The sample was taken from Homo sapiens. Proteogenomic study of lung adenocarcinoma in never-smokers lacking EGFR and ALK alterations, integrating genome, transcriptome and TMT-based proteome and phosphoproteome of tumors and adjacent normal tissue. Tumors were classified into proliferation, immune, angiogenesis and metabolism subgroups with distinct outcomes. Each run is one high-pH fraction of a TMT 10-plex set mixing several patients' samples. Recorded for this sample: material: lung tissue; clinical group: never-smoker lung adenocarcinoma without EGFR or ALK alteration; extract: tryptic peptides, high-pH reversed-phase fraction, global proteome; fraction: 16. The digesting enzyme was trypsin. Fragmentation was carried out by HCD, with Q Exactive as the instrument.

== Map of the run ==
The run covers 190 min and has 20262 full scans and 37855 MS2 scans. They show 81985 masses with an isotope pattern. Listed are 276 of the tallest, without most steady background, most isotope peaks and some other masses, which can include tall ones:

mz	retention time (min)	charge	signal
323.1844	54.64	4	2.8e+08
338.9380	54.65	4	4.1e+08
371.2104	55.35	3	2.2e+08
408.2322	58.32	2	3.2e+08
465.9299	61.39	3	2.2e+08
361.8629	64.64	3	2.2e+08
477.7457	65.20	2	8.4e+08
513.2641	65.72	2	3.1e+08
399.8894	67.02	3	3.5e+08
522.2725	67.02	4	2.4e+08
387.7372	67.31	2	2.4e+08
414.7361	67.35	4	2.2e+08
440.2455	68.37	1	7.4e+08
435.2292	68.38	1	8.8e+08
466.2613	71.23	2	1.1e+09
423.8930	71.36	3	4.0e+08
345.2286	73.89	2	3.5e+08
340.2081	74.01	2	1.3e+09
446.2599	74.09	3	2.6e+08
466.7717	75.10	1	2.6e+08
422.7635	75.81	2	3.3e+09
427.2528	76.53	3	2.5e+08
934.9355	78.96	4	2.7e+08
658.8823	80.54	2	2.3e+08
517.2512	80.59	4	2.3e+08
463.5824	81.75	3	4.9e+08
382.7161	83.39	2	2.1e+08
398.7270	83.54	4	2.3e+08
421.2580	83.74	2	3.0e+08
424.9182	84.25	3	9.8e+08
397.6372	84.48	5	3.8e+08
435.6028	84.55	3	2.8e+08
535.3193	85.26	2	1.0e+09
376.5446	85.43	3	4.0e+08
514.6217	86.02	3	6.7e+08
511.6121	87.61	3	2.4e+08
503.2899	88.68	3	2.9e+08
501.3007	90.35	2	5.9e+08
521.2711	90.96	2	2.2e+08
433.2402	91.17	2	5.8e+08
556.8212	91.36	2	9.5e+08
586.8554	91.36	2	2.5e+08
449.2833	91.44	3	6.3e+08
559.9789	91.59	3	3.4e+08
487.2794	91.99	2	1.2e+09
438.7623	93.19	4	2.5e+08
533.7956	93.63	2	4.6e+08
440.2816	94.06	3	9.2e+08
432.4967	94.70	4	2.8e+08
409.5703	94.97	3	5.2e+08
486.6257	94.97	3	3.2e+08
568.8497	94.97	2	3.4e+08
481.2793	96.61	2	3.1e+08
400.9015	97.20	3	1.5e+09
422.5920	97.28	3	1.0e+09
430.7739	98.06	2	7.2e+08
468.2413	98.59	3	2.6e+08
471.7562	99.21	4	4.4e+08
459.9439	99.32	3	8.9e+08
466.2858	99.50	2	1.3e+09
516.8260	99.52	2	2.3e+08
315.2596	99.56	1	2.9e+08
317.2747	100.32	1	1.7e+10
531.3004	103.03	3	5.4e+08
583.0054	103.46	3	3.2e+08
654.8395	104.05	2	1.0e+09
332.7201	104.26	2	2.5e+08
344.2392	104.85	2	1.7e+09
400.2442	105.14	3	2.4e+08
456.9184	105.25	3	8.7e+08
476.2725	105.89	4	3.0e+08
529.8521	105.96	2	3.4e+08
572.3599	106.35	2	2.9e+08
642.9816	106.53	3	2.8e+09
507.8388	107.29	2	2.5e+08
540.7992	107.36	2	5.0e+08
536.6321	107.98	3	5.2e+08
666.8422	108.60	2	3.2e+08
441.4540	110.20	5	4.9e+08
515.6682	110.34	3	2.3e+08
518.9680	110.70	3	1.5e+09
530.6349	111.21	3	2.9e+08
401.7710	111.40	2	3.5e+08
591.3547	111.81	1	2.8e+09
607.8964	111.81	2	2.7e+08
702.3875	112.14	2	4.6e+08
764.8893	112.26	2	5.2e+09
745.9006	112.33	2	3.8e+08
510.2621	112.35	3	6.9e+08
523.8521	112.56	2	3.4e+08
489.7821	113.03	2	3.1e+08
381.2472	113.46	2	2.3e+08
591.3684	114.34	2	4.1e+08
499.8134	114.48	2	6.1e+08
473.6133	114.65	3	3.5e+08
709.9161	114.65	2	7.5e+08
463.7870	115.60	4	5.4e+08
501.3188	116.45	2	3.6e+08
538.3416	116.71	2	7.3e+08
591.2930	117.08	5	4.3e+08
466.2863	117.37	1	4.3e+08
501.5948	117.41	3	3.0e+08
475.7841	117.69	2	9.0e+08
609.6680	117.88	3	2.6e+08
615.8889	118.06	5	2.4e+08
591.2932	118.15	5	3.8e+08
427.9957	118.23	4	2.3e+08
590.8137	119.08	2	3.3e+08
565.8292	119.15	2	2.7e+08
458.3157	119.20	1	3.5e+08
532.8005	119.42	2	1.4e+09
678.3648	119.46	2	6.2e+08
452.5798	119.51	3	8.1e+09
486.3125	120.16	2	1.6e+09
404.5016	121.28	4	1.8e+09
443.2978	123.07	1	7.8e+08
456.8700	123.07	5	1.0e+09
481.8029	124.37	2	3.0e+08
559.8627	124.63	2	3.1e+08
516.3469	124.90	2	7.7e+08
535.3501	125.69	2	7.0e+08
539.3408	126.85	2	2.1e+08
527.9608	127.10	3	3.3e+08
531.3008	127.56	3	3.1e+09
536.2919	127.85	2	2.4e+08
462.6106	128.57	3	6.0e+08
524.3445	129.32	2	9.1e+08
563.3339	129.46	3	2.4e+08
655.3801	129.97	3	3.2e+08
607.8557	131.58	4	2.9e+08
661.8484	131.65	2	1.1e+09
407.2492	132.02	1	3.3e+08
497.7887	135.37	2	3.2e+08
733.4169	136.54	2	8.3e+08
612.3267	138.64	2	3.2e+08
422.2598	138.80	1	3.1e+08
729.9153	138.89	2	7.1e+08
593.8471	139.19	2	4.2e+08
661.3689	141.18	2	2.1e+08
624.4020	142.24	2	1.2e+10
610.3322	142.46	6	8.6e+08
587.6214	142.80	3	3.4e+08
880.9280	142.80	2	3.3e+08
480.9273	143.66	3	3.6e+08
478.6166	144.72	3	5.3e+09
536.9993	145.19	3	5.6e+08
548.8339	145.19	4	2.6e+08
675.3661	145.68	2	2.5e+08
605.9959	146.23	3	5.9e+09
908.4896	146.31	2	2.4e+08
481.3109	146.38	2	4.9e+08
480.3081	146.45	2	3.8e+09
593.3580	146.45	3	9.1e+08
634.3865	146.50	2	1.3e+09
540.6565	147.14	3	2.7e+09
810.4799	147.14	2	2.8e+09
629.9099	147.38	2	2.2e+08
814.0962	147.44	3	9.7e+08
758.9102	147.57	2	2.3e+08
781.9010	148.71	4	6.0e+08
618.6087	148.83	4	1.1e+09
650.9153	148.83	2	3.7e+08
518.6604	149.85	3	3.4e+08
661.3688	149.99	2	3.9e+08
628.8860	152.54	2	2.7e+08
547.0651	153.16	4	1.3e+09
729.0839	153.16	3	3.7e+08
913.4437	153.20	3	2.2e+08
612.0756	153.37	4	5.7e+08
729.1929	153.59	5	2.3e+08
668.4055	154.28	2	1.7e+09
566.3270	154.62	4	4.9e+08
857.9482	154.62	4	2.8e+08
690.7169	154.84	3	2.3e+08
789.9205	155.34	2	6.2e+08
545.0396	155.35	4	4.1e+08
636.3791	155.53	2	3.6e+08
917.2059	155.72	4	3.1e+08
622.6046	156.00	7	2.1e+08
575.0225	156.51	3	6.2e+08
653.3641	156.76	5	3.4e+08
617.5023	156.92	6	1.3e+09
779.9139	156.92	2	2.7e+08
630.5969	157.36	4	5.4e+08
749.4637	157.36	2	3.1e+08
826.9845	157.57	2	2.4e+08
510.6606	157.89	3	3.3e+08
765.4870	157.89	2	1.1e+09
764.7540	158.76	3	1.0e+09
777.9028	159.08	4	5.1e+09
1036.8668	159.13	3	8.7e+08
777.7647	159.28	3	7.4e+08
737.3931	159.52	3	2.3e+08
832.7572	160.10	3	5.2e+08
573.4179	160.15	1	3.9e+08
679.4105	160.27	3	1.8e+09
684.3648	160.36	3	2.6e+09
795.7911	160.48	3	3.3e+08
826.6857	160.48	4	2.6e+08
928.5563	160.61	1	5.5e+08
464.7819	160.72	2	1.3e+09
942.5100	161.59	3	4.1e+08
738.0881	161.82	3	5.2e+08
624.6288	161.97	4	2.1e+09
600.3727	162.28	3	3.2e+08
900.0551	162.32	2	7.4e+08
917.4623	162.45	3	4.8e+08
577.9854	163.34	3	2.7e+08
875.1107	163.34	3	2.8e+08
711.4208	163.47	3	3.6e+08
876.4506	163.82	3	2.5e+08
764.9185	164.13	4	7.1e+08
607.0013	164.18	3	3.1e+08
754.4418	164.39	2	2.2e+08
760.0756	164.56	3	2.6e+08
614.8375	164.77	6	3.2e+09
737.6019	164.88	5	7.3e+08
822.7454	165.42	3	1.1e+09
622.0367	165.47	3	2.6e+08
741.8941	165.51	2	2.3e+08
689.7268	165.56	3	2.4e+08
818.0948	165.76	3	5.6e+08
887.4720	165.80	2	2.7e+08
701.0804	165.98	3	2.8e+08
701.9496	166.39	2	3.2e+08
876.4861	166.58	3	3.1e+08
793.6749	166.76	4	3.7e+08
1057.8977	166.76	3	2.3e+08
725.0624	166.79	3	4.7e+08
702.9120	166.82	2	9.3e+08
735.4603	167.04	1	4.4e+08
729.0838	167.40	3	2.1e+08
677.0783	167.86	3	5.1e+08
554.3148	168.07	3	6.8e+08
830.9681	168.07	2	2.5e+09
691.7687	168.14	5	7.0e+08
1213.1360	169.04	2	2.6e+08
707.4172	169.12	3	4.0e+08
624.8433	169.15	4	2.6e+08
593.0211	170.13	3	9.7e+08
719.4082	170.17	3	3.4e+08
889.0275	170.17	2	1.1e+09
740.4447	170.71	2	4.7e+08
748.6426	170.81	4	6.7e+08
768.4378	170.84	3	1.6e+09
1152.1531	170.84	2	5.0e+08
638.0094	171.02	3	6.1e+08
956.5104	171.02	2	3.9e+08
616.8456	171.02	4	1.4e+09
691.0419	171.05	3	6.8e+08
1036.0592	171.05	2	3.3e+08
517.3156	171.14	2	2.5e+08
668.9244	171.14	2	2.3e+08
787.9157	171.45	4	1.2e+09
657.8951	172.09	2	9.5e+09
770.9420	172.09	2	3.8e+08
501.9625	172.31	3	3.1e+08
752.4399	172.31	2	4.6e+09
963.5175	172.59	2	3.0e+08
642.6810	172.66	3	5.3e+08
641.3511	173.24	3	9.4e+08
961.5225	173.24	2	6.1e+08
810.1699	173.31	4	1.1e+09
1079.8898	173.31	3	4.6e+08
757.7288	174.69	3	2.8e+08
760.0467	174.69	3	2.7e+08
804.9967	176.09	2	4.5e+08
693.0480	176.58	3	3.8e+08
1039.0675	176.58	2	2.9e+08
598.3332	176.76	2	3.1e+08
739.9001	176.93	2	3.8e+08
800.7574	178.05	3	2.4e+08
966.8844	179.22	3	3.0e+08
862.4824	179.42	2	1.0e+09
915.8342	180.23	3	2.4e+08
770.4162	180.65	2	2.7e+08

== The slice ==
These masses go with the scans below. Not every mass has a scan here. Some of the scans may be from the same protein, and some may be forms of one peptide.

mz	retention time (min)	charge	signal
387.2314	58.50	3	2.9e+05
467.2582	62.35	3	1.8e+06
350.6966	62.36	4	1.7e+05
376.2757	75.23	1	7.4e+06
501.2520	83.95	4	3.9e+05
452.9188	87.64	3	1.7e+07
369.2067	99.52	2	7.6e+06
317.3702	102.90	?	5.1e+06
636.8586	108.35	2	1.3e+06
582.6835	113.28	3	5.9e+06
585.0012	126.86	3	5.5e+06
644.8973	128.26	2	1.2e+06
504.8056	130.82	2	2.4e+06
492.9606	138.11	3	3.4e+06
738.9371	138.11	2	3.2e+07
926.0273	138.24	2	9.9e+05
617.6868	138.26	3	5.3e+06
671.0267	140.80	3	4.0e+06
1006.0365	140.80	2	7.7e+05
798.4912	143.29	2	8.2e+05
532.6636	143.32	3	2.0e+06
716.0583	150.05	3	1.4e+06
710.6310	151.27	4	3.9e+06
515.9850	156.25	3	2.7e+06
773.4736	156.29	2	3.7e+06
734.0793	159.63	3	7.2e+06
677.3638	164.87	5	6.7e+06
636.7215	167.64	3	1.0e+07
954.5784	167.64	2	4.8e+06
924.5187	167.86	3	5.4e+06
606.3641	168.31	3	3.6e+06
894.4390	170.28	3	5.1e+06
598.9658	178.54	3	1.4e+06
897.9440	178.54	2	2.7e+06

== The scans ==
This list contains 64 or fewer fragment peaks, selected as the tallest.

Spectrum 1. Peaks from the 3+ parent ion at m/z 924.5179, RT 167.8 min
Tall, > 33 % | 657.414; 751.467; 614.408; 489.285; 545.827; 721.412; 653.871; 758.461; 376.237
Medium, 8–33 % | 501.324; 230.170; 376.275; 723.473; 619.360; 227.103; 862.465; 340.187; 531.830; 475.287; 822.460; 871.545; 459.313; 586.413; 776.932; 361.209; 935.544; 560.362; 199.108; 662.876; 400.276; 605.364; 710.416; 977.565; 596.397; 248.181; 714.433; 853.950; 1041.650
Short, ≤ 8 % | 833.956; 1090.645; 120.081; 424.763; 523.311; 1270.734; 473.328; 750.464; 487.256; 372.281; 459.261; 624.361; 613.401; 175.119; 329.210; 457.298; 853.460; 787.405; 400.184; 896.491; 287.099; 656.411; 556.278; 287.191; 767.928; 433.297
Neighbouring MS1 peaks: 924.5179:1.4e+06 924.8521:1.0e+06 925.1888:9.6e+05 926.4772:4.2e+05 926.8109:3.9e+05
Possible sequences:
1) [+229.1629]-GITLHPELFSIDNGLLTPTM[+15.9949]K[+229.1629] [almost certain]
Source protein: Long-chain-fatty-acid--CoA ligase 1 (ACSL1, P33121)
Ions assigned: 120.081 [immonium F] | 199.108 [internal TP] | 227.103 [internal PE] | 230.170 [whole tag] | 287.099 [internal DNG] | 287.191 [b1] | 329.210 [y4-CH4SO^2+] | 340.187 [internal PEL] | 361.209 [y4^2+] | 372.281 [a2] | 376.237 [b5^2+] | 376.275 [y1] | 400.184 [internal IDNG] | 400.276 [b2] | 424.763 [b6^2+] | 459.313 [y2-CH4SO] | 473.328 [a3] | 487.256 [internal PELF] | 489.285 [b7^2+] | 501.324 [b3] | 523.311 [y2] | 545.827 [b8^2+] | 560.362 [y3-CH4SO] | 586.413 [a4] | 596.397 [b4-H2O] | 614.408 [b4] | 619.360 [b9^2+] | 624.361 [y3] | 653.871 [b10-H2O^2+] | 657.414 [y4-CH4SO] | 662.876 [b10^2+] | 710.416 [b11-H2O^2+] | 721.412 [y4] | 723.473 [a5] | 751.467 [b5] | 758.461 [y5-CH4SO] | 767.928 [y12^2+] | 776.932 [b12^2+] | 822.460 [y5] | 833.956 [b13^2+] | 853.460 [b14-H2O^2+] | 853.950 [b14-NH3^2+] | 862.465 [b14^2+] | 871.545 [y6-CH4SO] | 935.544 [y6] | 977.565 [b7] | 1041.650 [y8-CH4SO] | 1090.645 [b8]

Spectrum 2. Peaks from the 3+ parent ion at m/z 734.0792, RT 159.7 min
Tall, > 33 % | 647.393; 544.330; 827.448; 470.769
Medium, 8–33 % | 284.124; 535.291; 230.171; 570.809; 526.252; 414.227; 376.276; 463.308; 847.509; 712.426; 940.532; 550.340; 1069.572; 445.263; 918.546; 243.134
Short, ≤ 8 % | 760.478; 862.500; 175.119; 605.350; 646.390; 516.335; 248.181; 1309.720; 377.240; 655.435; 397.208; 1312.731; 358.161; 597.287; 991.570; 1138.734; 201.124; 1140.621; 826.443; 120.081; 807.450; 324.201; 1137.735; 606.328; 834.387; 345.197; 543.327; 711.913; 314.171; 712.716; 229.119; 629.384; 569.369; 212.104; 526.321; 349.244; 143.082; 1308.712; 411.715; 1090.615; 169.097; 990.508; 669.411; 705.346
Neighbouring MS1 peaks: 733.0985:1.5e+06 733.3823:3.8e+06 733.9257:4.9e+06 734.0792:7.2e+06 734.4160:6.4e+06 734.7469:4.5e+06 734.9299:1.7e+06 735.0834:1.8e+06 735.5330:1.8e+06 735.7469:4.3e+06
Possible sequences:
1) [+229.1629]-GGTVPADLEAAAASLPSSK[+229.1629] [almost certain]
Source protein: Mitotic spindle assembly checkpoint protein MAD1 (MAD1L1, Q9Y6D9)
Ions assigned: 143.082 [internal AA] | 169.097 [internal PA] | 201.124 [internal TV] | 229.119 [internal DL] | 230.171 [whole tag] | 243.134 [internal LE] | 284.124 [internal PAD] | 314.171 [internal LEA] | 324.201 [y4^2+] | 358.161 [internal DLE] | 376.276 [y1] | 397.208 [internal PADL] | 445.263 [b3] | 463.308 [y2] | 516.335 [a4] | 526.252 [internal PADLE] | 526.321 [b4-H2O] | 544.330 [b4] | 550.340 [y3] | 597.287 [internal PADLEA] | 629.384 [y4-H2O] | 647.393 [y4] | 712.426 [b6] | 760.478 [y5] | 827.448 [b7] | 847.509 [y6] | 918.546 [y7] | 940.532 [b8] | 1069.572 [b9] | 1140.621 [b10]
Further peaks fit a co-eluting peptide: [+229.1629]-FIDTTLAITSR/2 at m/z 733.92, with 175.119 [y1] | 605.350 [b3] | 807.450 [b5] | 862.500 [y8] | 991.570 [b7] | 1090.615 [y10]

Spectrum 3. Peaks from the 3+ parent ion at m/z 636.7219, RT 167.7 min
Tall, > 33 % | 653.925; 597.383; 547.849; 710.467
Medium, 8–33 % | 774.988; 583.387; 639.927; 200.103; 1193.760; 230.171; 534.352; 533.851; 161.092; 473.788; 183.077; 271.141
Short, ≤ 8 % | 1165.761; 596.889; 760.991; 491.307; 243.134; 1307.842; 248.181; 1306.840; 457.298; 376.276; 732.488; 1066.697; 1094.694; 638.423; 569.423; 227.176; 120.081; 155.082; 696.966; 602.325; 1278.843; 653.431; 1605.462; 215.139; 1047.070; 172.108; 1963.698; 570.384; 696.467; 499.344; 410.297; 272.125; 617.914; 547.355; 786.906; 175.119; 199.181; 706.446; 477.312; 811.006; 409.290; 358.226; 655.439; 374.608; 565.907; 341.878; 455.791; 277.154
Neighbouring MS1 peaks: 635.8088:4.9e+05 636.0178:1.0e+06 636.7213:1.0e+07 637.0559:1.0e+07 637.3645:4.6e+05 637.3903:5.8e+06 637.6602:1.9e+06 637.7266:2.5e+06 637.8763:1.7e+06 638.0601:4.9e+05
Possible sequences:
1) [+229.1629]-GVLRPGTALVLLEAQAA [almost certain]
Source protein: Epiplakin (EPPK1, P58107)
Ions assigned: 155.082 [internal PG] | 161.092 [y2] | 172.108 [internal AQ-CO] | 199.181 [internal LL-CO] | 200.103 [internal AQ] | 215.139 [internal LE-CO] | 227.176 [internal LL] | 230.171 [whole tag] | 243.134 [internal LE] | 271.141 [y3-H2O] | 272.125 [y3-NH3] | 455.791 [b7^2+] | 491.307 [b8^2+] | 499.344 [b3] | 547.849 [b9^2+] | 597.383 [b10^2+] | 638.423 [b4-NH3] | 653.925 [b11^2+] | 710.467 [b12^2+] | 774.988 [b13^2+] | 1066.697 [a9] | 1094.694 [b9] | 1165.761 [a10] | 1193.760 [b10] | 1278.843 [a11] | 1306.840 [b11] | 1307.842 [b11 M+1]

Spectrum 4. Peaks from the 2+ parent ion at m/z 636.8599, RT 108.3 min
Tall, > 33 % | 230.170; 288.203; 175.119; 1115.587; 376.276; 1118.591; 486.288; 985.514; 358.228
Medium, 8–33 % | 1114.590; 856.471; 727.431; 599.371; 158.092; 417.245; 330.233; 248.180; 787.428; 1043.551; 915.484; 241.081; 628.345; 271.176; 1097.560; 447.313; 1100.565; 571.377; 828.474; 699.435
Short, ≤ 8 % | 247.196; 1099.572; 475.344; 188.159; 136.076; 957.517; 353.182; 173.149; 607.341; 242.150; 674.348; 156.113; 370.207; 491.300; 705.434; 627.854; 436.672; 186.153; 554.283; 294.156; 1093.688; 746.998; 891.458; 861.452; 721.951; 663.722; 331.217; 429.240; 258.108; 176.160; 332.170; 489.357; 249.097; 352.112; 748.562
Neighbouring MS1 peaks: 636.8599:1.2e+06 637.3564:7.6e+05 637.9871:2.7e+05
Possible sequences:
1) [+229.1629]-QQLQEELR [almost certain]
Source protein: Mitotic spindle assembly checkpoint protein MAD1 (MAD1L1, Q9Y6D9) (or a close relative)
Ions assigned: 158.092 [y1-NH3] | 175.119 [y1] | 230.170 [whole tag] | 242.150 [internal QL] | 258.108 [internal QE] | 271.176 [y2-NH3] | 288.203 [y2] | 330.233 [a1] | 358.228 [b1] | 370.207 [internal QLQ] | 417.245 [y3] | 486.288 [b2] | 571.377 [a3] | 599.371 [b3] | 627.854 [parent-H2O^2+] | 628.345 [parent-NH3^2+] | 674.348 [y5] | 699.435 [a4] | 727.431 [b4] | 787.428 [y6] | 828.474 [a5] | 856.471 [b5] | 915.484 [y7] | 957.517 [a6] | 985.514 [b6]

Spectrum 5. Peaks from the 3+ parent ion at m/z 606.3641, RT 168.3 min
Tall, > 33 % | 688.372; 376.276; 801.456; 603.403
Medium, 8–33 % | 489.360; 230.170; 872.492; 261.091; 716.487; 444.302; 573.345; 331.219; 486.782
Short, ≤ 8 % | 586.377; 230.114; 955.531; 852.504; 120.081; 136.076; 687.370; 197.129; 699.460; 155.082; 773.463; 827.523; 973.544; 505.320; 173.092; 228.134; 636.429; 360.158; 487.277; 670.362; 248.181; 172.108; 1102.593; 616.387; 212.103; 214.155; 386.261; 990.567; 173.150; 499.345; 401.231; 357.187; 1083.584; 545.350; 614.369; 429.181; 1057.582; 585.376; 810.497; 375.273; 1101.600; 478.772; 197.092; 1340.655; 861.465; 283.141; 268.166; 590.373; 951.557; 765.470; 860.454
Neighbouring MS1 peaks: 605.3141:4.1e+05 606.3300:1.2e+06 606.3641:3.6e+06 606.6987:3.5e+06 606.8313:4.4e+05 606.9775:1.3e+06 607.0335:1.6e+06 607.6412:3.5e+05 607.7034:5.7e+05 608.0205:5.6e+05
Possible sequences:
1) [+229.1629]-TIEDLATQLNLK[+229.1629] [almost certain]
Source protein: Homeobox protein cut-like 1 (CUX1, P39880)
Ions assigned: 155.082 [internal AT-H2O] | 173.092 [internal AT] | 212.103 [internal TQ-H2O] | 228.134 [internal LN] | 230.114 [internal TQ] | 230.170 [whole tag] | 331.219 [b1] | 376.276 [y1] | 444.302 [b2] | 489.360 [y2] | 545.350 [a3] | 573.345 [b3] | 586.377 [y3-NH3] | 603.403 [y3] | 670.362 [b4-H2O] | 688.372 [b4] | 699.460 [y4-NH3] | 716.487 [y4] | 773.463 [a5] | 801.456 [b5] | 827.523 [y5-NH3] | 872.492 [b6] | 955.531 [b7-H2O] | 973.544 [b7] | 1083.584 [b8-H2O] | 1101.600 [b8]

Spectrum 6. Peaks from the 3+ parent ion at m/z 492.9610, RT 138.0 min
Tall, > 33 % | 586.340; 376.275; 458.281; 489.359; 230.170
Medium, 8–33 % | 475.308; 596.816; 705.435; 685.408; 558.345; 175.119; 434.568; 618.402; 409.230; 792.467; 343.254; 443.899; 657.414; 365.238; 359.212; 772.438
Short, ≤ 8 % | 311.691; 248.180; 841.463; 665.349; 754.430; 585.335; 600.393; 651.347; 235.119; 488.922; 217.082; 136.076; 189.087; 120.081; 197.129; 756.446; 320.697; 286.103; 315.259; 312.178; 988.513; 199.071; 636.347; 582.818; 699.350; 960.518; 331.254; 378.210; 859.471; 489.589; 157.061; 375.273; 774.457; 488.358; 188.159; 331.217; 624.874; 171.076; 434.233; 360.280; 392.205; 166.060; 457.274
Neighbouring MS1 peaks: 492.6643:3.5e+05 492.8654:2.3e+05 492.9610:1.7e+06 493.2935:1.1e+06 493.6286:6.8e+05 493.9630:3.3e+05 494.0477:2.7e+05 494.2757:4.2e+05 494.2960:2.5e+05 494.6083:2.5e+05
Possible sequences:
1) [+229.1629]-LDQVSSEIK[+229.1629] [almost certain]
Source protein: Very-long-chain 3-oxoacyl-CoA reductase (HSD17B12, Q53GQ0)
Ions assigned: 189.087 [internal SE-CO] | 199.071 [internal SE-H2O] | 217.082 [internal SE] | 230.170 [whole tag] | 315.259 [a1] | 343.254 [b1] | 376.275 [y1] | 458.281 [b2] | 489.359 [y2] | 558.345 [a3] | 586.340 [b3] | 600.393 [y3-H2O] | 618.402 [y3] | 657.414 [a4] | 685.408 [b4] | 705.435 [y4] | 754.430 [b5-H2O] | 772.438 [b5] | 774.457 [y5-H2O] | 792.467 [y5] | 841.463 [b6-H2O] | 859.471 [b6] | 960.518 [a7] | 988.513 [b7]

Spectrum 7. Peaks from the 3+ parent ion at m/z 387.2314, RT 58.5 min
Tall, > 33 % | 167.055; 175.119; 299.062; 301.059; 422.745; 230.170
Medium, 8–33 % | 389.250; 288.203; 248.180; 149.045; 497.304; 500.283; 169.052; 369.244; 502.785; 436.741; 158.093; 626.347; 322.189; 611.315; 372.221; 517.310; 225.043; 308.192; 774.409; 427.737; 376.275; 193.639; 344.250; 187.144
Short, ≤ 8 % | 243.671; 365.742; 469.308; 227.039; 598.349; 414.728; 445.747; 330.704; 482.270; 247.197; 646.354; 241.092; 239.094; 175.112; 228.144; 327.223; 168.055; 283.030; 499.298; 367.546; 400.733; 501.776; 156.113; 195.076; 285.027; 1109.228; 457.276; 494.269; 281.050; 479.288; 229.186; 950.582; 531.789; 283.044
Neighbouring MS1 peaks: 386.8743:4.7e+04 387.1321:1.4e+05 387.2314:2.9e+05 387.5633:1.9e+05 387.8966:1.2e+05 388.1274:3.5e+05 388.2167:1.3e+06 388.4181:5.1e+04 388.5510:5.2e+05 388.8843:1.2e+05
Possible sequences:
1) [+229.1629]-RQEQTLR [almost certain]
Source protein: Epiplakin (EPPK1, P58107)
Ions assigned: 158.093 [y1-NH3] | 175.119 [y1] | 193.639 [b1^2+] | 230.170 [whole tag] | 288.203 [y2] | 322.189 [b3^2+] | 372.221 [y3-NH3] | 389.250 [y3] | 427.737 [b5-H2O^2+] | 436.741 [b5^2+] | 497.304 [b2-NH3] | 499.298 [y4-H2O] | 500.283 [y4-NH3] | 517.310 [y4] | 626.347 [b3-NH3] | 646.354 [y5] | 774.409 [y6]

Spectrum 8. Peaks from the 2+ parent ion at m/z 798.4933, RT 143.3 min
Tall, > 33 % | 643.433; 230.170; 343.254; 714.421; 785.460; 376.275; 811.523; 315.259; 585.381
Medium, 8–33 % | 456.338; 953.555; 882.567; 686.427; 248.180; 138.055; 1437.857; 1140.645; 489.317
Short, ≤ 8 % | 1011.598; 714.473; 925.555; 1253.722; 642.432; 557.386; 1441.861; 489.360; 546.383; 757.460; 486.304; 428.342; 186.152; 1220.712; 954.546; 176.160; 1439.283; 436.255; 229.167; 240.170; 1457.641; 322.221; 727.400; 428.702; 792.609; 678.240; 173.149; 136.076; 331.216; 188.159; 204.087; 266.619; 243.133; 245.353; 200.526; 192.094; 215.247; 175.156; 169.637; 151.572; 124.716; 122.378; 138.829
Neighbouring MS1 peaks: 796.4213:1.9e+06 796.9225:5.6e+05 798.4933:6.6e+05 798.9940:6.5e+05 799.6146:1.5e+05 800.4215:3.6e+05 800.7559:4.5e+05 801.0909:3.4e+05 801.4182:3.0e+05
Possible sequences:
1) [+229.1629]-IIEEAPAPGIK[+229.1629] [almost certain]
Source protein: Methylcrotonoyl-CoA carboxylase subunit alpha, mitochondrial (MCCC1, Q96RQ3)
Ions assigned: 230.170 [whole tag] | 243.133 [internal IE] | 315.259 [a1] | 343.254 [b1] | 376.275 [y1] | 428.342 [a2] | 436.255 [internal PAPGI] | 456.338 [b2] | 489.360 [y2] | 546.383 [y3] | 557.386 [a3] | 585.381 [b3] | 643.433 [y4] | 686.427 [a4] | 714.421 [b4] | 714.473 [y5] | 757.460 [a5] | 785.460 [b5] | 811.523 [y6] | 882.567 [y7] | 925.555 [a7] | 953.555 [b7] | 1011.598 [y8] | 1140.645 [y9] | 1220.712 [b10] | 1253.722 [y10]

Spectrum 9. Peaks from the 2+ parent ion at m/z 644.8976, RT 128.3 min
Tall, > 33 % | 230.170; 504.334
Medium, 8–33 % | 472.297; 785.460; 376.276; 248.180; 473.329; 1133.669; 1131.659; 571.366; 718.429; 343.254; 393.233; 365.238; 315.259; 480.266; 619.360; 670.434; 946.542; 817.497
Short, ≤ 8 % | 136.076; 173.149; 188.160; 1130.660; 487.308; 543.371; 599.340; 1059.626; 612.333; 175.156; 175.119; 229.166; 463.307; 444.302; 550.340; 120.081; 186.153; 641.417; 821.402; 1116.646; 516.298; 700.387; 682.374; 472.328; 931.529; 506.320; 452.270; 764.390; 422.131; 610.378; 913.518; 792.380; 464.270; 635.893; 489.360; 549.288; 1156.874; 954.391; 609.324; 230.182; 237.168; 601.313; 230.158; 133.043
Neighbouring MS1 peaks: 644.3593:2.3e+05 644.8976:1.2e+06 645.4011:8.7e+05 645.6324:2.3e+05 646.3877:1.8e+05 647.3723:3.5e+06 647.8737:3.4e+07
Possible sequences:
1) [+229.1629]-LEVVDQK[+229.1629] [almost certain]
Source protein: Growth/differentiation factor 10 (GDF10, P55107)
Ions assigned: 230.170 [whole tag] | 315.259 [a1] | 343.254 [b1] | 376.276 [y1] | 444.302 [a2] | 472.297 [b2] | 487.308 [y2-NH3] | 504.334 [y2] | 543.371 [a3] | 571.366 [b3] | 619.360 [y3] | 635.893 [parent-H2O^2+] | 670.434 [b4] | 718.429 [y4] | 785.460 [b5] | 817.497 [y5] | 913.518 [b6] | 946.542 [y6]

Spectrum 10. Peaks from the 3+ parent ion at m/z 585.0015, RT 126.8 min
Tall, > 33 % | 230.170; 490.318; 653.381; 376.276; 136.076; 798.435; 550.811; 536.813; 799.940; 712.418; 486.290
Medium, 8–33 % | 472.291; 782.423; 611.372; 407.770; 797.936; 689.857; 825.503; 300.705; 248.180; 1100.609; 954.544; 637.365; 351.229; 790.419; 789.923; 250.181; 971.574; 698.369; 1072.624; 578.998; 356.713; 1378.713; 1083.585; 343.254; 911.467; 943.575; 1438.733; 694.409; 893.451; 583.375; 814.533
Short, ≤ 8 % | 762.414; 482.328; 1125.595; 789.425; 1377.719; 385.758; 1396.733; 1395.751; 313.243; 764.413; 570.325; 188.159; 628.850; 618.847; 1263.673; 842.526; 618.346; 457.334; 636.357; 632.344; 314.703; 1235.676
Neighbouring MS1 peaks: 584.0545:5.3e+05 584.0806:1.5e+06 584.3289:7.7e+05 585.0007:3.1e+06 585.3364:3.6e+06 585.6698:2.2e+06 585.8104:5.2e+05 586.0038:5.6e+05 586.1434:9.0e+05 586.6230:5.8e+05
Possible sequences:
1) [+229.1629]-LRETLEEYNK[+229.1629] [almost certain]
Source protein: Homeobox protein cut-like 1 (CUX1, P39880)
Ions assigned: 136.076 [immonium Y] | 230.170 [whole tag] | 250.181 [b2^2+] | 314.703 [b3^2+] | 343.254 [b1] | 356.713 [b4-NH3^2+] | 376.276 [y1] | 482.328 [b2-NH3] | 486.290 [b6^2+] | 490.318 [y2] | 550.811 [b7^2+] | 578.998 [parent-H2O^3+] | 611.372 [b3-NH3] | 632.344 [b8^2+] | 636.357 [y3-NH3] | 653.381 [y3] | 712.418 [b4-NH3] | 764.413 [y4-H2O] | 782.423 [y4] | 814.533 [a5] | 825.503 [b5-NH3] | 842.526 [b5] | 893.451 [y5-H2O] | 911.467 [y5] | 943.575 [a6] | 954.544 [b6-NH3] | 971.574 [b6] | 1072.624 [a7] | 1083.585 [b7-NH3] | 1100.609 [b7] | 1125.595 [y7] | 1235.676 [a8] | 1263.673 [b8] | 1377.719 [b9]

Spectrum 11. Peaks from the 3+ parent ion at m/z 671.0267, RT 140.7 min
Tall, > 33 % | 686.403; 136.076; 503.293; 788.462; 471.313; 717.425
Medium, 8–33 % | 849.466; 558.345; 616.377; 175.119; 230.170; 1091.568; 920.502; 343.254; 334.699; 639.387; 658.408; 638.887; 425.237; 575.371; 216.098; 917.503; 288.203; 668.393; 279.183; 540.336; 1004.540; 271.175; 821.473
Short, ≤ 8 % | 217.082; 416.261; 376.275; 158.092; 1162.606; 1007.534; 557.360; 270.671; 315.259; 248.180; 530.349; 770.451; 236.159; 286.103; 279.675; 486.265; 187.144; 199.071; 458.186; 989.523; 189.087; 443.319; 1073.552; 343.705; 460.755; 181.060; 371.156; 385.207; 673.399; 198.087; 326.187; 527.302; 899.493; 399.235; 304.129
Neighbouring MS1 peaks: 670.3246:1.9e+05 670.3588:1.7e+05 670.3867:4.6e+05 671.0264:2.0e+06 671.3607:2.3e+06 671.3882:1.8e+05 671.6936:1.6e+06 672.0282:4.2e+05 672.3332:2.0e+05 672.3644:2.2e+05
Possible sequences:
1) [+229.1629]-LQSQYASSEATISQLR [almost certain]
Source protein: Early endosome antigen 1 (EEA1, Q15075)
Ions assigned: 136.076 [immonium Y] | 158.092 [y1-NH3] | 175.119 [y1] | 189.087 [internal SE-CO] | 198.087 [internal QS-H2O] | 199.071 [internal SE-H2O] | 216.098 [internal QS] | 217.082 [internal SE] | 230.170 [whole tag] | 271.175 [y2-NH3] | 288.203 [y2] | 315.259 [a1] | 343.254 [b1] | 399.235 [y3-NH3] | 416.261 [y3] | 443.319 [a2] | 471.313 [b2] | 486.265 [y4-NH3] | 503.293 [y4] | 530.349 [a3] | 540.336 [b3-H2O] | 558.345 [b3] | 616.377 [y5] | 658.408 [a4] | 668.393 [b4-H2O] | 686.403 [b4] | 717.425 [y6] | 770.451 [y7-H2O] | 788.462 [y7] | 821.473 [a5] | 849.466 [b5] | 899.493 [y8-H2O] | 917.503 [y8] | 920.502 [b6] | 989.523 [b7-H2O] | 1004.540 [y9] | 1007.534 [b7] | 1073.552 [y10-H2O] | 1091.568 [y10] | 1162.606 [y11]

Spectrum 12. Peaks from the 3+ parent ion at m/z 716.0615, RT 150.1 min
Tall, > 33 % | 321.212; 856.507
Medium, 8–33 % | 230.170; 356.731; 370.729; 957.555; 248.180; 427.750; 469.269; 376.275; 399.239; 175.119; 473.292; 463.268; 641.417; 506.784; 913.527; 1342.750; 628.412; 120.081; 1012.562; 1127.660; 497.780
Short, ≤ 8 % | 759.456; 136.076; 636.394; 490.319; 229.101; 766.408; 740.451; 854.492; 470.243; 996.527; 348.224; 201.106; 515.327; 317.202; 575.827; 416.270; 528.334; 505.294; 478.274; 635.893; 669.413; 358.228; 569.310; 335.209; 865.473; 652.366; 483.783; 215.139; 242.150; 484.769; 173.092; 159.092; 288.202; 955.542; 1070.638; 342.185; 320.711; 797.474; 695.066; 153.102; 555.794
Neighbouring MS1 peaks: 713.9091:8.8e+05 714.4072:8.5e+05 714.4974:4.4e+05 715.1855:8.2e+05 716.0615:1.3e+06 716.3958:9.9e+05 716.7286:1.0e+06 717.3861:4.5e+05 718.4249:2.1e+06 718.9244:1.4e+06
Possible sequences:
1) [+229.1629]-QFFNVQLDTEYRK[+229.1629] [highly likely]
Source protein: StAR-related lipid transfer protein 7, mitochondrial (STARD7, Q9NQZ5)
Ions assigned: 120.081 [immonium F] | 136.076 [immonium Y] | 230.170 [whole tag] | 348.224 [y3^2+] | 358.228 [b1] | 376.275 [y1] | 463.268 [y5^2+] | 505.294 [b2] | 652.366 [b3] | 766.408 [b4] | 865.473 [b5]

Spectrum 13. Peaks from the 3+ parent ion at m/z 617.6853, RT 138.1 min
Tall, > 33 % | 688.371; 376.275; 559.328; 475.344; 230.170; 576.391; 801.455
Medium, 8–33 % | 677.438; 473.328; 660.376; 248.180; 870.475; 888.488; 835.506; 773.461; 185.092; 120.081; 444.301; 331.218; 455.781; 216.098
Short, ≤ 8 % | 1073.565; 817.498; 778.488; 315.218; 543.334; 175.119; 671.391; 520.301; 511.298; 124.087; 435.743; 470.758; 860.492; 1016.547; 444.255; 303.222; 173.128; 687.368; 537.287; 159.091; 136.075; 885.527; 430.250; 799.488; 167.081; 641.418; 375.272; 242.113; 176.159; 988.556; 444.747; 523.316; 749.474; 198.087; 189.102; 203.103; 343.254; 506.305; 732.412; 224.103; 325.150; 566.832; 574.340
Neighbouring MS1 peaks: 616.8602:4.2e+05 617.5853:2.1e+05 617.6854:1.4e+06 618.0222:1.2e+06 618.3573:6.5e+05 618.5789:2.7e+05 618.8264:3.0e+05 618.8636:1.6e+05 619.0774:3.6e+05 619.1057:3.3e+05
Possible sequences:
1) [+229.1629]-TLDELSQGTTTVK[+229.1629] [almost certain]
Source protein: Epiplakin (EPPK1, P58107)
Ions assigned: 185.092 [internal TT-H2O] | 198.087 [internal SQ-H2O] | 203.103 [internal TT] | 216.098 [internal SQ] | 230.170 [whole tag] | 303.222 [a1] | 331.218 [b1] | 376.275 [y1] | 444.301 [b2] | 475.344 [y2] | 559.328 [b3] | 576.391 [y3] | 660.376 [a4] | 677.438 [y4] | 688.371 [b4] | 773.461 [a5] | 778.488 [y5] | 801.455 [b5] | 817.498 [y6-H2O] | 835.506 [y6] | 860.492 [a6] | 870.475 [b6-H2O] | 888.488 [b6] | 988.556 [a7] | 1016.547 [b7] | 1073.565 [b8]

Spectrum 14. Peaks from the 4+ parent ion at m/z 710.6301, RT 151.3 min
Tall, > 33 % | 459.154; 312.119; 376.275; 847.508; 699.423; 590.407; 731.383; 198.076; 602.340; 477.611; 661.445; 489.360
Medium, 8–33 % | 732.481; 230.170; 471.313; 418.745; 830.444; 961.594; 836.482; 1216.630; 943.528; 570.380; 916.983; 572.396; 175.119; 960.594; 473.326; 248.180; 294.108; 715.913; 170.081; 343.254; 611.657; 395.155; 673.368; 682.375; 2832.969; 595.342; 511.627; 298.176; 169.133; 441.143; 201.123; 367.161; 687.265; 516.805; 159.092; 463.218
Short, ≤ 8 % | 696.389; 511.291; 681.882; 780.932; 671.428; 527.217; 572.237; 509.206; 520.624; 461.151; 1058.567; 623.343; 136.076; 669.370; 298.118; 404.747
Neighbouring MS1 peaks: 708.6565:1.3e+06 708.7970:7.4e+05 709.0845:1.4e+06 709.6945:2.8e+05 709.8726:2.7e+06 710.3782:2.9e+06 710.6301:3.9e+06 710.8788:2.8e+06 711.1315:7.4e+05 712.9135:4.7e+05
Possible sequences:
1) [+229.1629]-LQVEHPVTEM[+15.9949]ITGTDLVEWQLR [almost certain]
Source protein: Methylcrotonoyl-CoA carboxylase subunit alpha, mitochondrial (MCCC1, Q96RQ3)
Ions assigned: 159.092 [immonium W] | 175.119 [y1] | 230.170 [whole tag] | 298.176 [internal PVT] | 343.254 [b1] | 418.745 [b5^2+] | 471.313 [b2] | 516.805 [b7^2+] | 570.380 [b3] | 602.340 [y4] | 671.428 [a4] | 699.423 [b4] | 731.383 [y5] | 830.444 [y6] | 836.482 [b5] | 943.528 [y7] | 1058.567 [y8] | 1216.630 [y10]

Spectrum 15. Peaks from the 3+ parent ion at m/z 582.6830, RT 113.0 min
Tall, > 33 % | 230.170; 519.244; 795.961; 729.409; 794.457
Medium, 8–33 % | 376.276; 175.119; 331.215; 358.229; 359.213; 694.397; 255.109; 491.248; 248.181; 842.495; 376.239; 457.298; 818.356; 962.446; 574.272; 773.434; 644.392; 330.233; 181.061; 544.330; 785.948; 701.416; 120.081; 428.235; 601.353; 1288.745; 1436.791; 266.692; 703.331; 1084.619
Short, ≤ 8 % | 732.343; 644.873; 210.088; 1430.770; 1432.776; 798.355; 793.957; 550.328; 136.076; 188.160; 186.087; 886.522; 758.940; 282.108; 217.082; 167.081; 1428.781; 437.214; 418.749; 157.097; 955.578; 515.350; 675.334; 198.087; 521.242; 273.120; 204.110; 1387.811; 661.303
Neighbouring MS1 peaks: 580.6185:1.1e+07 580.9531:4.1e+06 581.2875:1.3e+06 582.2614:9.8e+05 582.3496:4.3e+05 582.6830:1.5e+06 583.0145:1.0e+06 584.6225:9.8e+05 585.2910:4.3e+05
Possible sequences:
1) [+229.1629]-QVSGQLLEERK[+229.1629] picked at isotope +1 [almost certain]
Source protein: Mitotic spindle assembly checkpoint protein MAD1 (MAD1L1, Q9Y6D9)
Ions assigned: 230.170 [whole tag] | 255.109 [internal SGQ-H2O] | 266.692 [y2^2+] | 273.120 [internal SGQ] | 330.233 [a1] | 331.215 [y3^2+] | 358.229 [b1] | 376.276 [y1] | 457.298 [b2] | 515.350 [y2-NH3] | 544.330 [b3] | 601.353 [b4] | 644.392 [y3-NH3] | 644.873 [y9^2+] | 701.416 [a5] | 729.409 [b5] | 773.434 [y4-NH3] | 842.495 [b6] | 886.522 [y5-NH3] | 955.578 [b7] | 1084.619 [b8] | 1288.745 [y9] | 1387.811 [y10]

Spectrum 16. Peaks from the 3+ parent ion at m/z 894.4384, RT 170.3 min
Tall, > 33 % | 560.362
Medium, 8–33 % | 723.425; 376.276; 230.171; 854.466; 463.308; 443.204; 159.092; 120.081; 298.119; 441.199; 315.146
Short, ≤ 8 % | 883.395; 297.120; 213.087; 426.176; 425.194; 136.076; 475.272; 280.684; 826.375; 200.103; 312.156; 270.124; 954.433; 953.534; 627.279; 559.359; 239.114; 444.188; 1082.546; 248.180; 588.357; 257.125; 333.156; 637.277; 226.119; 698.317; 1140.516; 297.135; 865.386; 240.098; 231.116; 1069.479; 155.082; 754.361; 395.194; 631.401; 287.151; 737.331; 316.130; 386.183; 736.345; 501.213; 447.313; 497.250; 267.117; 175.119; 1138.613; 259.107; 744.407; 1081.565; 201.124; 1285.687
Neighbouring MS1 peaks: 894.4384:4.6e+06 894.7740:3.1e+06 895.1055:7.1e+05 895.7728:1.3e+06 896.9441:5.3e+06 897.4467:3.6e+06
Possible sequences:
1) QWQPDVEWAQQFGGAVMYPSK[+229.1629] [almost certain]
Source protein: NADH dehydrogenase [ubiquinone] iron-sulfur protein 2, mitochondrial (NDUFS2, O75306)
Ions assigned: 120.081 [immonium F] | 136.076 [immonium Y] | 159.092 [immonium W] | 200.103 [internal AQ] | 213.087 [internal PD] | 226.119 [internal QP] | 230.171 [whole tag] | 231.116 [internal VM] | 257.125 [internal QQ] | 280.684 [y3^2+] | 287.151 [a2] | 297.135 [b2-H2O] | 298.119 [b2-NH3] | 312.156 [internal PDV] | 315.146 [b2] | 316.130 [internal EW] | 333.156 [internal QFG] | 376.276 [y1] | 386.183 [internal WAQ] | 425.194 [b3-H2O] | 426.176 [b3-NH3] | 441.199 [internal PDVE] | 443.204 [b3] | 463.308 [y2] | 560.362 [y3] | 627.279 [internal PDVEW] | 637.277 [b5-H2O] | 698.317 [internal PDVEWA] | 723.425 [y4] | 736.345 [b6-H2O] | 737.331 [b6-NH3] | 754.361 [b6] | 854.466 [y5] | 865.386 [b7-H2O] | 883.395 [b7] | 953.534 [y6] | 1069.479 [b8] | 1138.613 [y9] | 1140.516 [b9] | 1285.687 [y10]

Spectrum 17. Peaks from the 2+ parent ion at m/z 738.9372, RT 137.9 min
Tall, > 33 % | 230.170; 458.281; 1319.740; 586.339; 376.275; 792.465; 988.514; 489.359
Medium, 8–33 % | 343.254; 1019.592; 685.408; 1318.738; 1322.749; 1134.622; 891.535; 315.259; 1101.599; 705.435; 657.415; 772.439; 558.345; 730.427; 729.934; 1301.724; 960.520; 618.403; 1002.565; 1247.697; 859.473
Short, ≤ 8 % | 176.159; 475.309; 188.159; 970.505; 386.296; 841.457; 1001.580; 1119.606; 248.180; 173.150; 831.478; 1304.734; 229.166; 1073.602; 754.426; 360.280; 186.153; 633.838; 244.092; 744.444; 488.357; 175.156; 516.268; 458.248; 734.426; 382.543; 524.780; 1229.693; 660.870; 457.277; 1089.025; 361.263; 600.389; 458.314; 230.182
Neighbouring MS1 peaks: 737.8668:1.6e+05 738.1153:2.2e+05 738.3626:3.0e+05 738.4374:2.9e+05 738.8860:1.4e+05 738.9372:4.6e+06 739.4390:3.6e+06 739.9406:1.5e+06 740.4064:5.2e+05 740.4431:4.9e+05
Same neutral mass as scan 6, at another charge and at about the same time. Shared peaks include that scan's b5, b6, b7, y1, y2, y3, y4 and y5.
Possible sequences:
1) [+229.1629]-LDQVSSEIK[+229.1629] [almost certain]
Source protein: Very-long-chain 3-oxoacyl-CoA reductase (HSD17B12, Q53GQ0)
Ions assigned: 230.170 [whole tag] | 244.092 [internal DQ] | 315.259 [a1] | 343.254 [b1] | 376.275 [y1] | 458.281 [b2] | 489.359 [y2] | 558.345 [a3] | 586.339 [b3] | 600.389 [y3-H2O] | 618.403 [y3] | 657.415 [a4] | 685.408 [b4] | 705.435 [y4] | 729.934 [parent-H2O^2+] | 730.427 [parent-NH3^2+] | 744.444 [a5] | 754.426 [b5-H2O] | 772.439 [b5] | 792.465 [y5] | 831.478 [a6] | 841.457 [b6-H2O] | 859.473 [b6] | 891.535 [y6] | 960.520 [a7] | 970.505 [b7-H2O] | 988.514 [b7] | 1001.580 [y7-H2O] | 1002.565 [y7-NH3] | 1019.592 [y7] | 1073.602 [a8] | 1101.599 [b8] | 1134.622 [y8]

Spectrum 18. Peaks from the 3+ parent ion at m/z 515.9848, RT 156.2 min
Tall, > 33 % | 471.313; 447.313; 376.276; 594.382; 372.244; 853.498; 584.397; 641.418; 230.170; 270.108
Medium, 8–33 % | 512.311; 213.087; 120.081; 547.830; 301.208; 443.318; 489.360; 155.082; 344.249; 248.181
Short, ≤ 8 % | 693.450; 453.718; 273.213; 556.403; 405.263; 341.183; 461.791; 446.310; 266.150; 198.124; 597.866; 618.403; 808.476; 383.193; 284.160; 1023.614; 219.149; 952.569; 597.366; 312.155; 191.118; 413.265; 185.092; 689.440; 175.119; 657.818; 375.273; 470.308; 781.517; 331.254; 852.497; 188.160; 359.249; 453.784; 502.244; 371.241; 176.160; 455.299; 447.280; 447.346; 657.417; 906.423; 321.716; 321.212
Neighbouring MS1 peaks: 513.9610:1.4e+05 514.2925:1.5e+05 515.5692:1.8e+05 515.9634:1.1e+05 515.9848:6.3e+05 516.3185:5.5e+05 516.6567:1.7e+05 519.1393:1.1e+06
Possible sequences:
1) [+229.1629]-AAVIGPDVFAK[+229.1629] [almost certain]
Source protein: Epiplakin (EPPK1, P58107)
Ions assigned: 120.081 [immonium F] | 155.082 [internal GP] | 185.092 [internal PD-CO] | 213.087 [internal PD] | 230.170 [whole tag] | 270.108 [internal GPD] | 273.213 [a1] | 301.208 [b1] | 312.155 [internal PDV] | 344.249 [a2] | 359.249 [y1-NH3] | 372.244 [b2] | 376.276 [y1] | 383.193 [internal IGPD] | 443.318 [a3] | 447.313 [y2] | 471.313 [b3] | 556.403 [a4] | 584.397 [b4] | 594.382 [y3] | 641.418 [b5] | 693.450 [y4] | 808.476 [y5] | 853.498 [b7] | 952.569 [b8]

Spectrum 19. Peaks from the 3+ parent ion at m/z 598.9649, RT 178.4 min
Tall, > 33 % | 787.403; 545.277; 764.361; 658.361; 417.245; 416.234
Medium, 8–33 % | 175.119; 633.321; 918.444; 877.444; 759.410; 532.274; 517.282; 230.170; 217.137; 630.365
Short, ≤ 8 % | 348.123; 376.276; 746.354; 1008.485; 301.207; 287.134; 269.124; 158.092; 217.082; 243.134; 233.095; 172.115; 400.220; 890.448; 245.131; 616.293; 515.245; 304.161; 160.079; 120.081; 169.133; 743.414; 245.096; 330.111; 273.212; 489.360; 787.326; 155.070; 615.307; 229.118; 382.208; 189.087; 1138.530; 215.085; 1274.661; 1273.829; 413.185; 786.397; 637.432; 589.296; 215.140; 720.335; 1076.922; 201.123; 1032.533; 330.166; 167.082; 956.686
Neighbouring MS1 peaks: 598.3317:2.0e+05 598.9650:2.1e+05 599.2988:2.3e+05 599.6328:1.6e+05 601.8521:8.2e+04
Possible sequences:
1) [+229.1629]-ADEIEMIMTDLER [almost certain]
Source protein: Homeobox protein cut-like 1 (CUX1, P39880)
Ions assigned: 158.092 [y1-NH3] | 175.119 [y1] | 189.087 [internal TD-CO] | 201.123 [internal DL-CO] | 215.085 [internal MT-H2O] | 215.140 [internal EI-CO] | 217.082 [internal TD] | 217.137 [internal MI-CO] | 229.118 [internal DL] | 230.170 [whole tag] | 233.095 [internal MT] | 243.134 [internal EI] | 245.131 [internal MI] | 273.212 [a1] | 287.134 [y2-NH3] | 301.207 [b1] | 304.161 [y2] | 330.111 [internal MTD-H2O] | 330.166 [internal TDL] | 348.123 [internal MTD] | 400.220 [y3-NH3] | 416.234 [b2] | 417.245 [y3] | 515.245 [y4-NH3] | 517.282 [a3] | 532.274 [y4] | 545.277 [b3] | 615.307 [y5-H2O] | 616.293 [y5-NH3] | 630.365 [a4] | 633.321 [y5] | 658.361 [b4] | 746.354 [y6-H2O] | 759.410 [a5] | 764.361 [y6] | 787.403 [b5] | 877.444 [y7] | 890.448 [a6] | 918.444 [b6] | 1008.485 [y8]

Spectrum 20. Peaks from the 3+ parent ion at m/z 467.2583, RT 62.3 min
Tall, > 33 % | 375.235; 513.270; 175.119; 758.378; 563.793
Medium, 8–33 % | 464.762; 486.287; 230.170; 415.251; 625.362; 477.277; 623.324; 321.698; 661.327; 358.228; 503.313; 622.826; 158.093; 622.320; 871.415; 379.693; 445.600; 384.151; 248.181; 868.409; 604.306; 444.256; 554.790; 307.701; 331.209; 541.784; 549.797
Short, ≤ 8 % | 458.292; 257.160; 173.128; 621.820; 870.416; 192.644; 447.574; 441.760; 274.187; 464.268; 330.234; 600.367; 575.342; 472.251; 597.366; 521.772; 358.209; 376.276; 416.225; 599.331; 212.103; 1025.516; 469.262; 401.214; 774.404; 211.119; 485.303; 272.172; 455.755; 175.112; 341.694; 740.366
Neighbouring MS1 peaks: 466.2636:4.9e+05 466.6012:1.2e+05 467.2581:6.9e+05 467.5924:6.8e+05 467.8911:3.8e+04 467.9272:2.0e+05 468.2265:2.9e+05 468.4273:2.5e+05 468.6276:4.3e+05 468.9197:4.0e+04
Possible sequences:
1) [+229.1629]-QGARPGGGN[+0.9840]TVR [almost certain]
Source protein: Growth/differentiation factor 10 (GDF10, P55107)
Ions assigned: 158.093 [y1-NH3] | 175.119 [y1] | 212.103 [internal PGG] | 230.170 [whole tag] | 257.160 [y2-NH3] | 274.187 [y2] | 321.698 [b4^2+] | 330.234 [a1] | 358.209 [y3-NH3] | 358.228 [b1] | 375.235 [y3] | 379.693 [y8^2+] | 384.151 [internal PGGGN[+0.9840]] | 415.251 [b2] | 455.755 [b8^2+] | 458.292 [a3] | 469.262 [b3-NH3] | 472.251 [y4-H2O] | 486.287 [b3] | 513.270 [b9^2+] | 521.772 [y11^2+] | 554.790 [b10-H2O^2+] | 563.793 [b10^2+] | 604.306 [y6] | 625.362 [b4-NH3] | 661.327 [y7] | 740.366 [y8-H2O] | 758.378 [y8]

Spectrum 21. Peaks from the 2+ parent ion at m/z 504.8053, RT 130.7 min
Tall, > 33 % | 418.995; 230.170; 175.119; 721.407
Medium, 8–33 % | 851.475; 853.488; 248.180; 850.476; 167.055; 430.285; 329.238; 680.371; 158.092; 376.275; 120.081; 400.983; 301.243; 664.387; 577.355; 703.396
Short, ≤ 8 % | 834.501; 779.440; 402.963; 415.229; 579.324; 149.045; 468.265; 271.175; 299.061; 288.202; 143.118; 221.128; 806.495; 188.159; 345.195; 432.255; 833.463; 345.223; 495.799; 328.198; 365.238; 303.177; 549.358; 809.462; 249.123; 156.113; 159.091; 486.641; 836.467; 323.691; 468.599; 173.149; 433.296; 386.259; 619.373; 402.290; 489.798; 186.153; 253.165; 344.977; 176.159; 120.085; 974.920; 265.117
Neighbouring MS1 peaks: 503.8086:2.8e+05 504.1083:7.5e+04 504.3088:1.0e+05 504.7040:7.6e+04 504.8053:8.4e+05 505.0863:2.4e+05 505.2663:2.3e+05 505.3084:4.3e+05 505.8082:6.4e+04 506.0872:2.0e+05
Possible sequences:
1) [+229.1629]-VTFSGLR [almost certain]
Source protein: Epiplakin (EPPK1, P58107)
Ions assigned: 120.081 [immonium F] | 158.092 [y1-NH3] | 175.119 [y1] | 230.170 [whole tag] | 271.175 [y2-NH3] | 288.202 [y2] | 301.243 [a1] | 328.198 [y3-NH3] | 329.238 [b1] | 345.223 [y3] | 402.290 [a2] | 415.229 [y4-NH3] | 430.285 [b2] | 432.255 [y4] | 495.799 [parent-H2O^2+] | 549.358 [a3] | 577.355 [b3] | 579.324 [y5] | 664.387 [b4] | 680.371 [y6] | 703.396 [b5-H2O] | 721.407 [b5]

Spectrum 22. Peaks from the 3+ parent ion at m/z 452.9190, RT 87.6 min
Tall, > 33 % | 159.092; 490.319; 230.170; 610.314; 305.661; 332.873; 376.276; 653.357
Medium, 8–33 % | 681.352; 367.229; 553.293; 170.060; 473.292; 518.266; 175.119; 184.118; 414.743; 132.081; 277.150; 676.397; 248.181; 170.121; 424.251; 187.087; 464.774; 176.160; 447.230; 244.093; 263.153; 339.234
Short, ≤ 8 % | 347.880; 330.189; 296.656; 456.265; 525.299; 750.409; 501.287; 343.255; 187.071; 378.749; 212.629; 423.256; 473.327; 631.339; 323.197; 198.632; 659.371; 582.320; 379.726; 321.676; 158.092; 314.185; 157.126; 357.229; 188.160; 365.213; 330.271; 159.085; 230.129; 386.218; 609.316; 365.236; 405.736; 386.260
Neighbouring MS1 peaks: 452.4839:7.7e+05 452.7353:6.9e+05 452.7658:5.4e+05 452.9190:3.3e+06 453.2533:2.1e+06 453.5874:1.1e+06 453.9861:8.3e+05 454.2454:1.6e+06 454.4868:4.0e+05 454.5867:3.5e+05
Possible sequences:
1) [+229.1629]-HGEGAWNK[+229.1629] [almost certain]
Source protein: Bisphosphoglycerate mutase (BPGM, P07738)
Ions assigned: 159.092 [immonium W] | 184.118 [b1^2+] | 187.071 [internal GE] | 212.629 [b2^2+] | 230.170 [whole tag] | 244.093 [internal GEG] | 277.150 [b3^2+] | 296.656 [b4-H2O^2+] | 305.661 [b4^2+] | 330.189 [y3-NH3^2+] | 339.234 [a1] | 367.229 [b1] | 376.276 [y1] | 424.251 [b2] | 473.292 [y2-NH3] | 490.319 [y2] | 525.299 [a3] | 553.293 [b3] | 582.320 [a4] | 610.314 [b4] | 653.357 [a5] | 659.371 [y3-NH3] | 676.397 [y3] | 681.352 [b5]

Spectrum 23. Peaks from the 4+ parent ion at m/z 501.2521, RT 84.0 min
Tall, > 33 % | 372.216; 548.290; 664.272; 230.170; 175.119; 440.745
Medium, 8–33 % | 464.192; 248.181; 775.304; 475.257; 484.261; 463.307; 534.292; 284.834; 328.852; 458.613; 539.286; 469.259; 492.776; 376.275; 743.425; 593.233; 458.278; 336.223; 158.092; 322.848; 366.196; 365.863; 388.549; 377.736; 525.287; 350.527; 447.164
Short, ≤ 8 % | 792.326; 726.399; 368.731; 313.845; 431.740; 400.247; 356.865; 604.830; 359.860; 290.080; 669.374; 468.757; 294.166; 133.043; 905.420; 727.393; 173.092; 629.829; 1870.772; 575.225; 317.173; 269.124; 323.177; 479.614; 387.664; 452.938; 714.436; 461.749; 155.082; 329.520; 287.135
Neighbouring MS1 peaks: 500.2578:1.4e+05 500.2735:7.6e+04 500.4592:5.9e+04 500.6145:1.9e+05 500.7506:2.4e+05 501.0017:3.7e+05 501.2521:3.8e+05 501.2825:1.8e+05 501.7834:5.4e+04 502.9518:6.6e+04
Possible sequences:
1) [+229.1629]-LREDHSQLQAEC[+57.0215]ER picked at isotope +2 [almost certain]
Source protein: Mitotic spindle assembly checkpoint protein MAD1 (MAD1L1, Q9Y6D9)
Ions assigned: 133.043 [immonium C(cam)] | 158.092 [y1-NH3] | 175.119 [y1] | 230.170 [whole tag] | 287.135 [y2-NH3] | 290.080 [internal EC[+57.0215]] | 294.166 [b5^3+] | 323.177 [b6^3+] | 365.863 [b7^3+] | 366.196 [b7^3+ M+1] | 372.216 [b4^2+] | 387.664 [y6-H2O^2+] | 431.740 [b5-H2O^2+] | 440.745 [b5^2+] | 447.164 [y3-NH3] | 464.192 [y3] | 475.257 [b6-H2O^2+] | 484.261 [b6^2+] | 539.286 [b7-H2O^2+] | 548.290 [b7^2+] | 575.225 [y4-H2O] | 593.233 [y4] | 604.830 [b8^2+] | 664.272 [y5] | 726.399 [b4-NH3] | 743.425 [b4] | 775.304 [y6-NH3] | 792.326 [y6] | 905.420 [y7]

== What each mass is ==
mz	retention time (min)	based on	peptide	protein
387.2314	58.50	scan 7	[+229.1629]-RQEQTLR	EPPK1
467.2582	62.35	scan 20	[+229.1629]-QGARPGGGN[+0.9840]TVR	GDF10
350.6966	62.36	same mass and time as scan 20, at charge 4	[+229.1629]-QGARPGGGN[+0.9840]TVR	GDF10
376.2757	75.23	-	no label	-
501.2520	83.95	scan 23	[+229.1629]-LREDHSQLQAEC[+57.0215]ER picked at isotope +2	MAD1L1
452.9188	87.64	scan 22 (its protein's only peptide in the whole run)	[+229.1629]-HGEGAWNK[+229.1629]	BPGM (rests on one peptide)
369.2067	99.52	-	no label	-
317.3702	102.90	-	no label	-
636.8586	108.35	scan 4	[+229.1629]-QQLQEELR	MAD1L1 (or a close relative)
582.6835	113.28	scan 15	[+229.1629]-QVSGQLLEERK[+229.1629] picked at isotope +1	MAD1L1
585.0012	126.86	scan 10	[+229.1629]-LRETLEEYNK[+229.1629]	CUX1
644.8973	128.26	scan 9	[+229.1629]-LEVVDQK[+229.1629]	GDF10
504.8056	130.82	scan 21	[+229.1629]-VTFSGLR	EPPK1
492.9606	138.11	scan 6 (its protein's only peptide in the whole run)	[+229.1629]-LDQVSSEIK[+229.1629]	HSD17B12 (rests on one peptide)
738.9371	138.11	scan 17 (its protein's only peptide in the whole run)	[+229.1629]-LDQVSSEIK[+229.1629]	HSD17B12 (rests on one peptide)
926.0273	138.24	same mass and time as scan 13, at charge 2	[+229.1629]-TLDELSQGTTTVK[+229.1629]	EPPK1
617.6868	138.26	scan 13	[+229.1629]-TLDELSQGTTTVK[+229.1629]	EPPK1
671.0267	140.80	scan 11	[+229.1629]-LQSQYASSEATISQLR	EEA1
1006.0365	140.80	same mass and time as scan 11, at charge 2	[+229.1629]-LQSQYASSEATISQLR	EEA1
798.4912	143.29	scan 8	[+229.1629]-IIEEAPAPGIK[+229.1629]	MCCC1
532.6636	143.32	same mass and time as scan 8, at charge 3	[+229.1629]-IIEEAPAPGIK[+229.1629]	MCCC1
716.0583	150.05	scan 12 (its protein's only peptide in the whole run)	[+229.1629]-QFFNVQLDTEYRK[+229.1629]	STARD7 (rests on one peptide)
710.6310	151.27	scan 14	[+229.1629]-LQVEHPVTEM[+15.9949]ITGTDLVEWQLR	MCCC1
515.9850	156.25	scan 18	[+229.1629]-AAVIGPDVFAK[+229.1629]	EPPK1
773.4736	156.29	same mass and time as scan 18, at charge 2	[+229.1629]-AAVIGPDVFAK[+229.1629]	EPPK1
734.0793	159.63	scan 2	[+229.1629]-GGTVPADLEAAAASLPSSK[+229.1629]	MAD1L1
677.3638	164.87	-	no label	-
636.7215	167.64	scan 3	[+229.1629]-GVLRPGTALVLLEAQAA	EPPK1
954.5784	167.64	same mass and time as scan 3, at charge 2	[+229.1629]-GVLRPGTALVLLEAQAA	EPPK1
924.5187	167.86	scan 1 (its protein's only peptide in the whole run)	[+229.1629]-GITLHPELFSIDNGLLTPTM[+15.9949]K[+229.1629]	ACSL1 (rests on one peptide)
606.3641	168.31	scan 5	[+229.1629]-TIEDLATQLNLK[+229.1629]	CUX1
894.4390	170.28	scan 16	QWQPDVEWAQQFGGAVMYPSK[+229.1629]	NDUFS2
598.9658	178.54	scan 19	[+229.1629]-ADEIEMIMTDLER	CUX1
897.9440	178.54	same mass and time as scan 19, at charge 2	[+229.1629]-ADEIEMIMTDLER	CUX1

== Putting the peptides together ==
- Scans 2, 4, 15 and 23: 4 peptides of Mitotic spindle assembly checkpoint protein MAD1 (MAD1L1, Q9Y6D9). These scans cover residues 367-385, 557-570 and 581-599 of its 718 residues. 1 of the peptides could also come from a close relative.
- Scans 3, 7, 13, 18 and 21: 5 peptides of Epiplakin (EPPK1, P58107). These scans cover residues 558-564, 670-680, 1543-1555, 2252-2268 and 2635-2641 of its 5088 residues.
- Scans 5, 10 and 19: 3 peptides of Homeobox protein cut-like 1 (CUX1, P39880). These scans cover residues 118-127, 226-238 and 1273-1284 of its 1505 residues.
- Scans 8 and 14: 2 peptides of Methylcrotonoyl-CoA carboxylase subunit alpha, mitochondrial (MCCC1, Q96RQ3). These scans cover residues 285-295 and 340-361 of its 725 residues.
- Scans 9 and 20: 2 peptides of Growth/differentiation factor 10 (GDF10, P55107). These scans cover residues 89-100 and 106-112 of its 478 residues.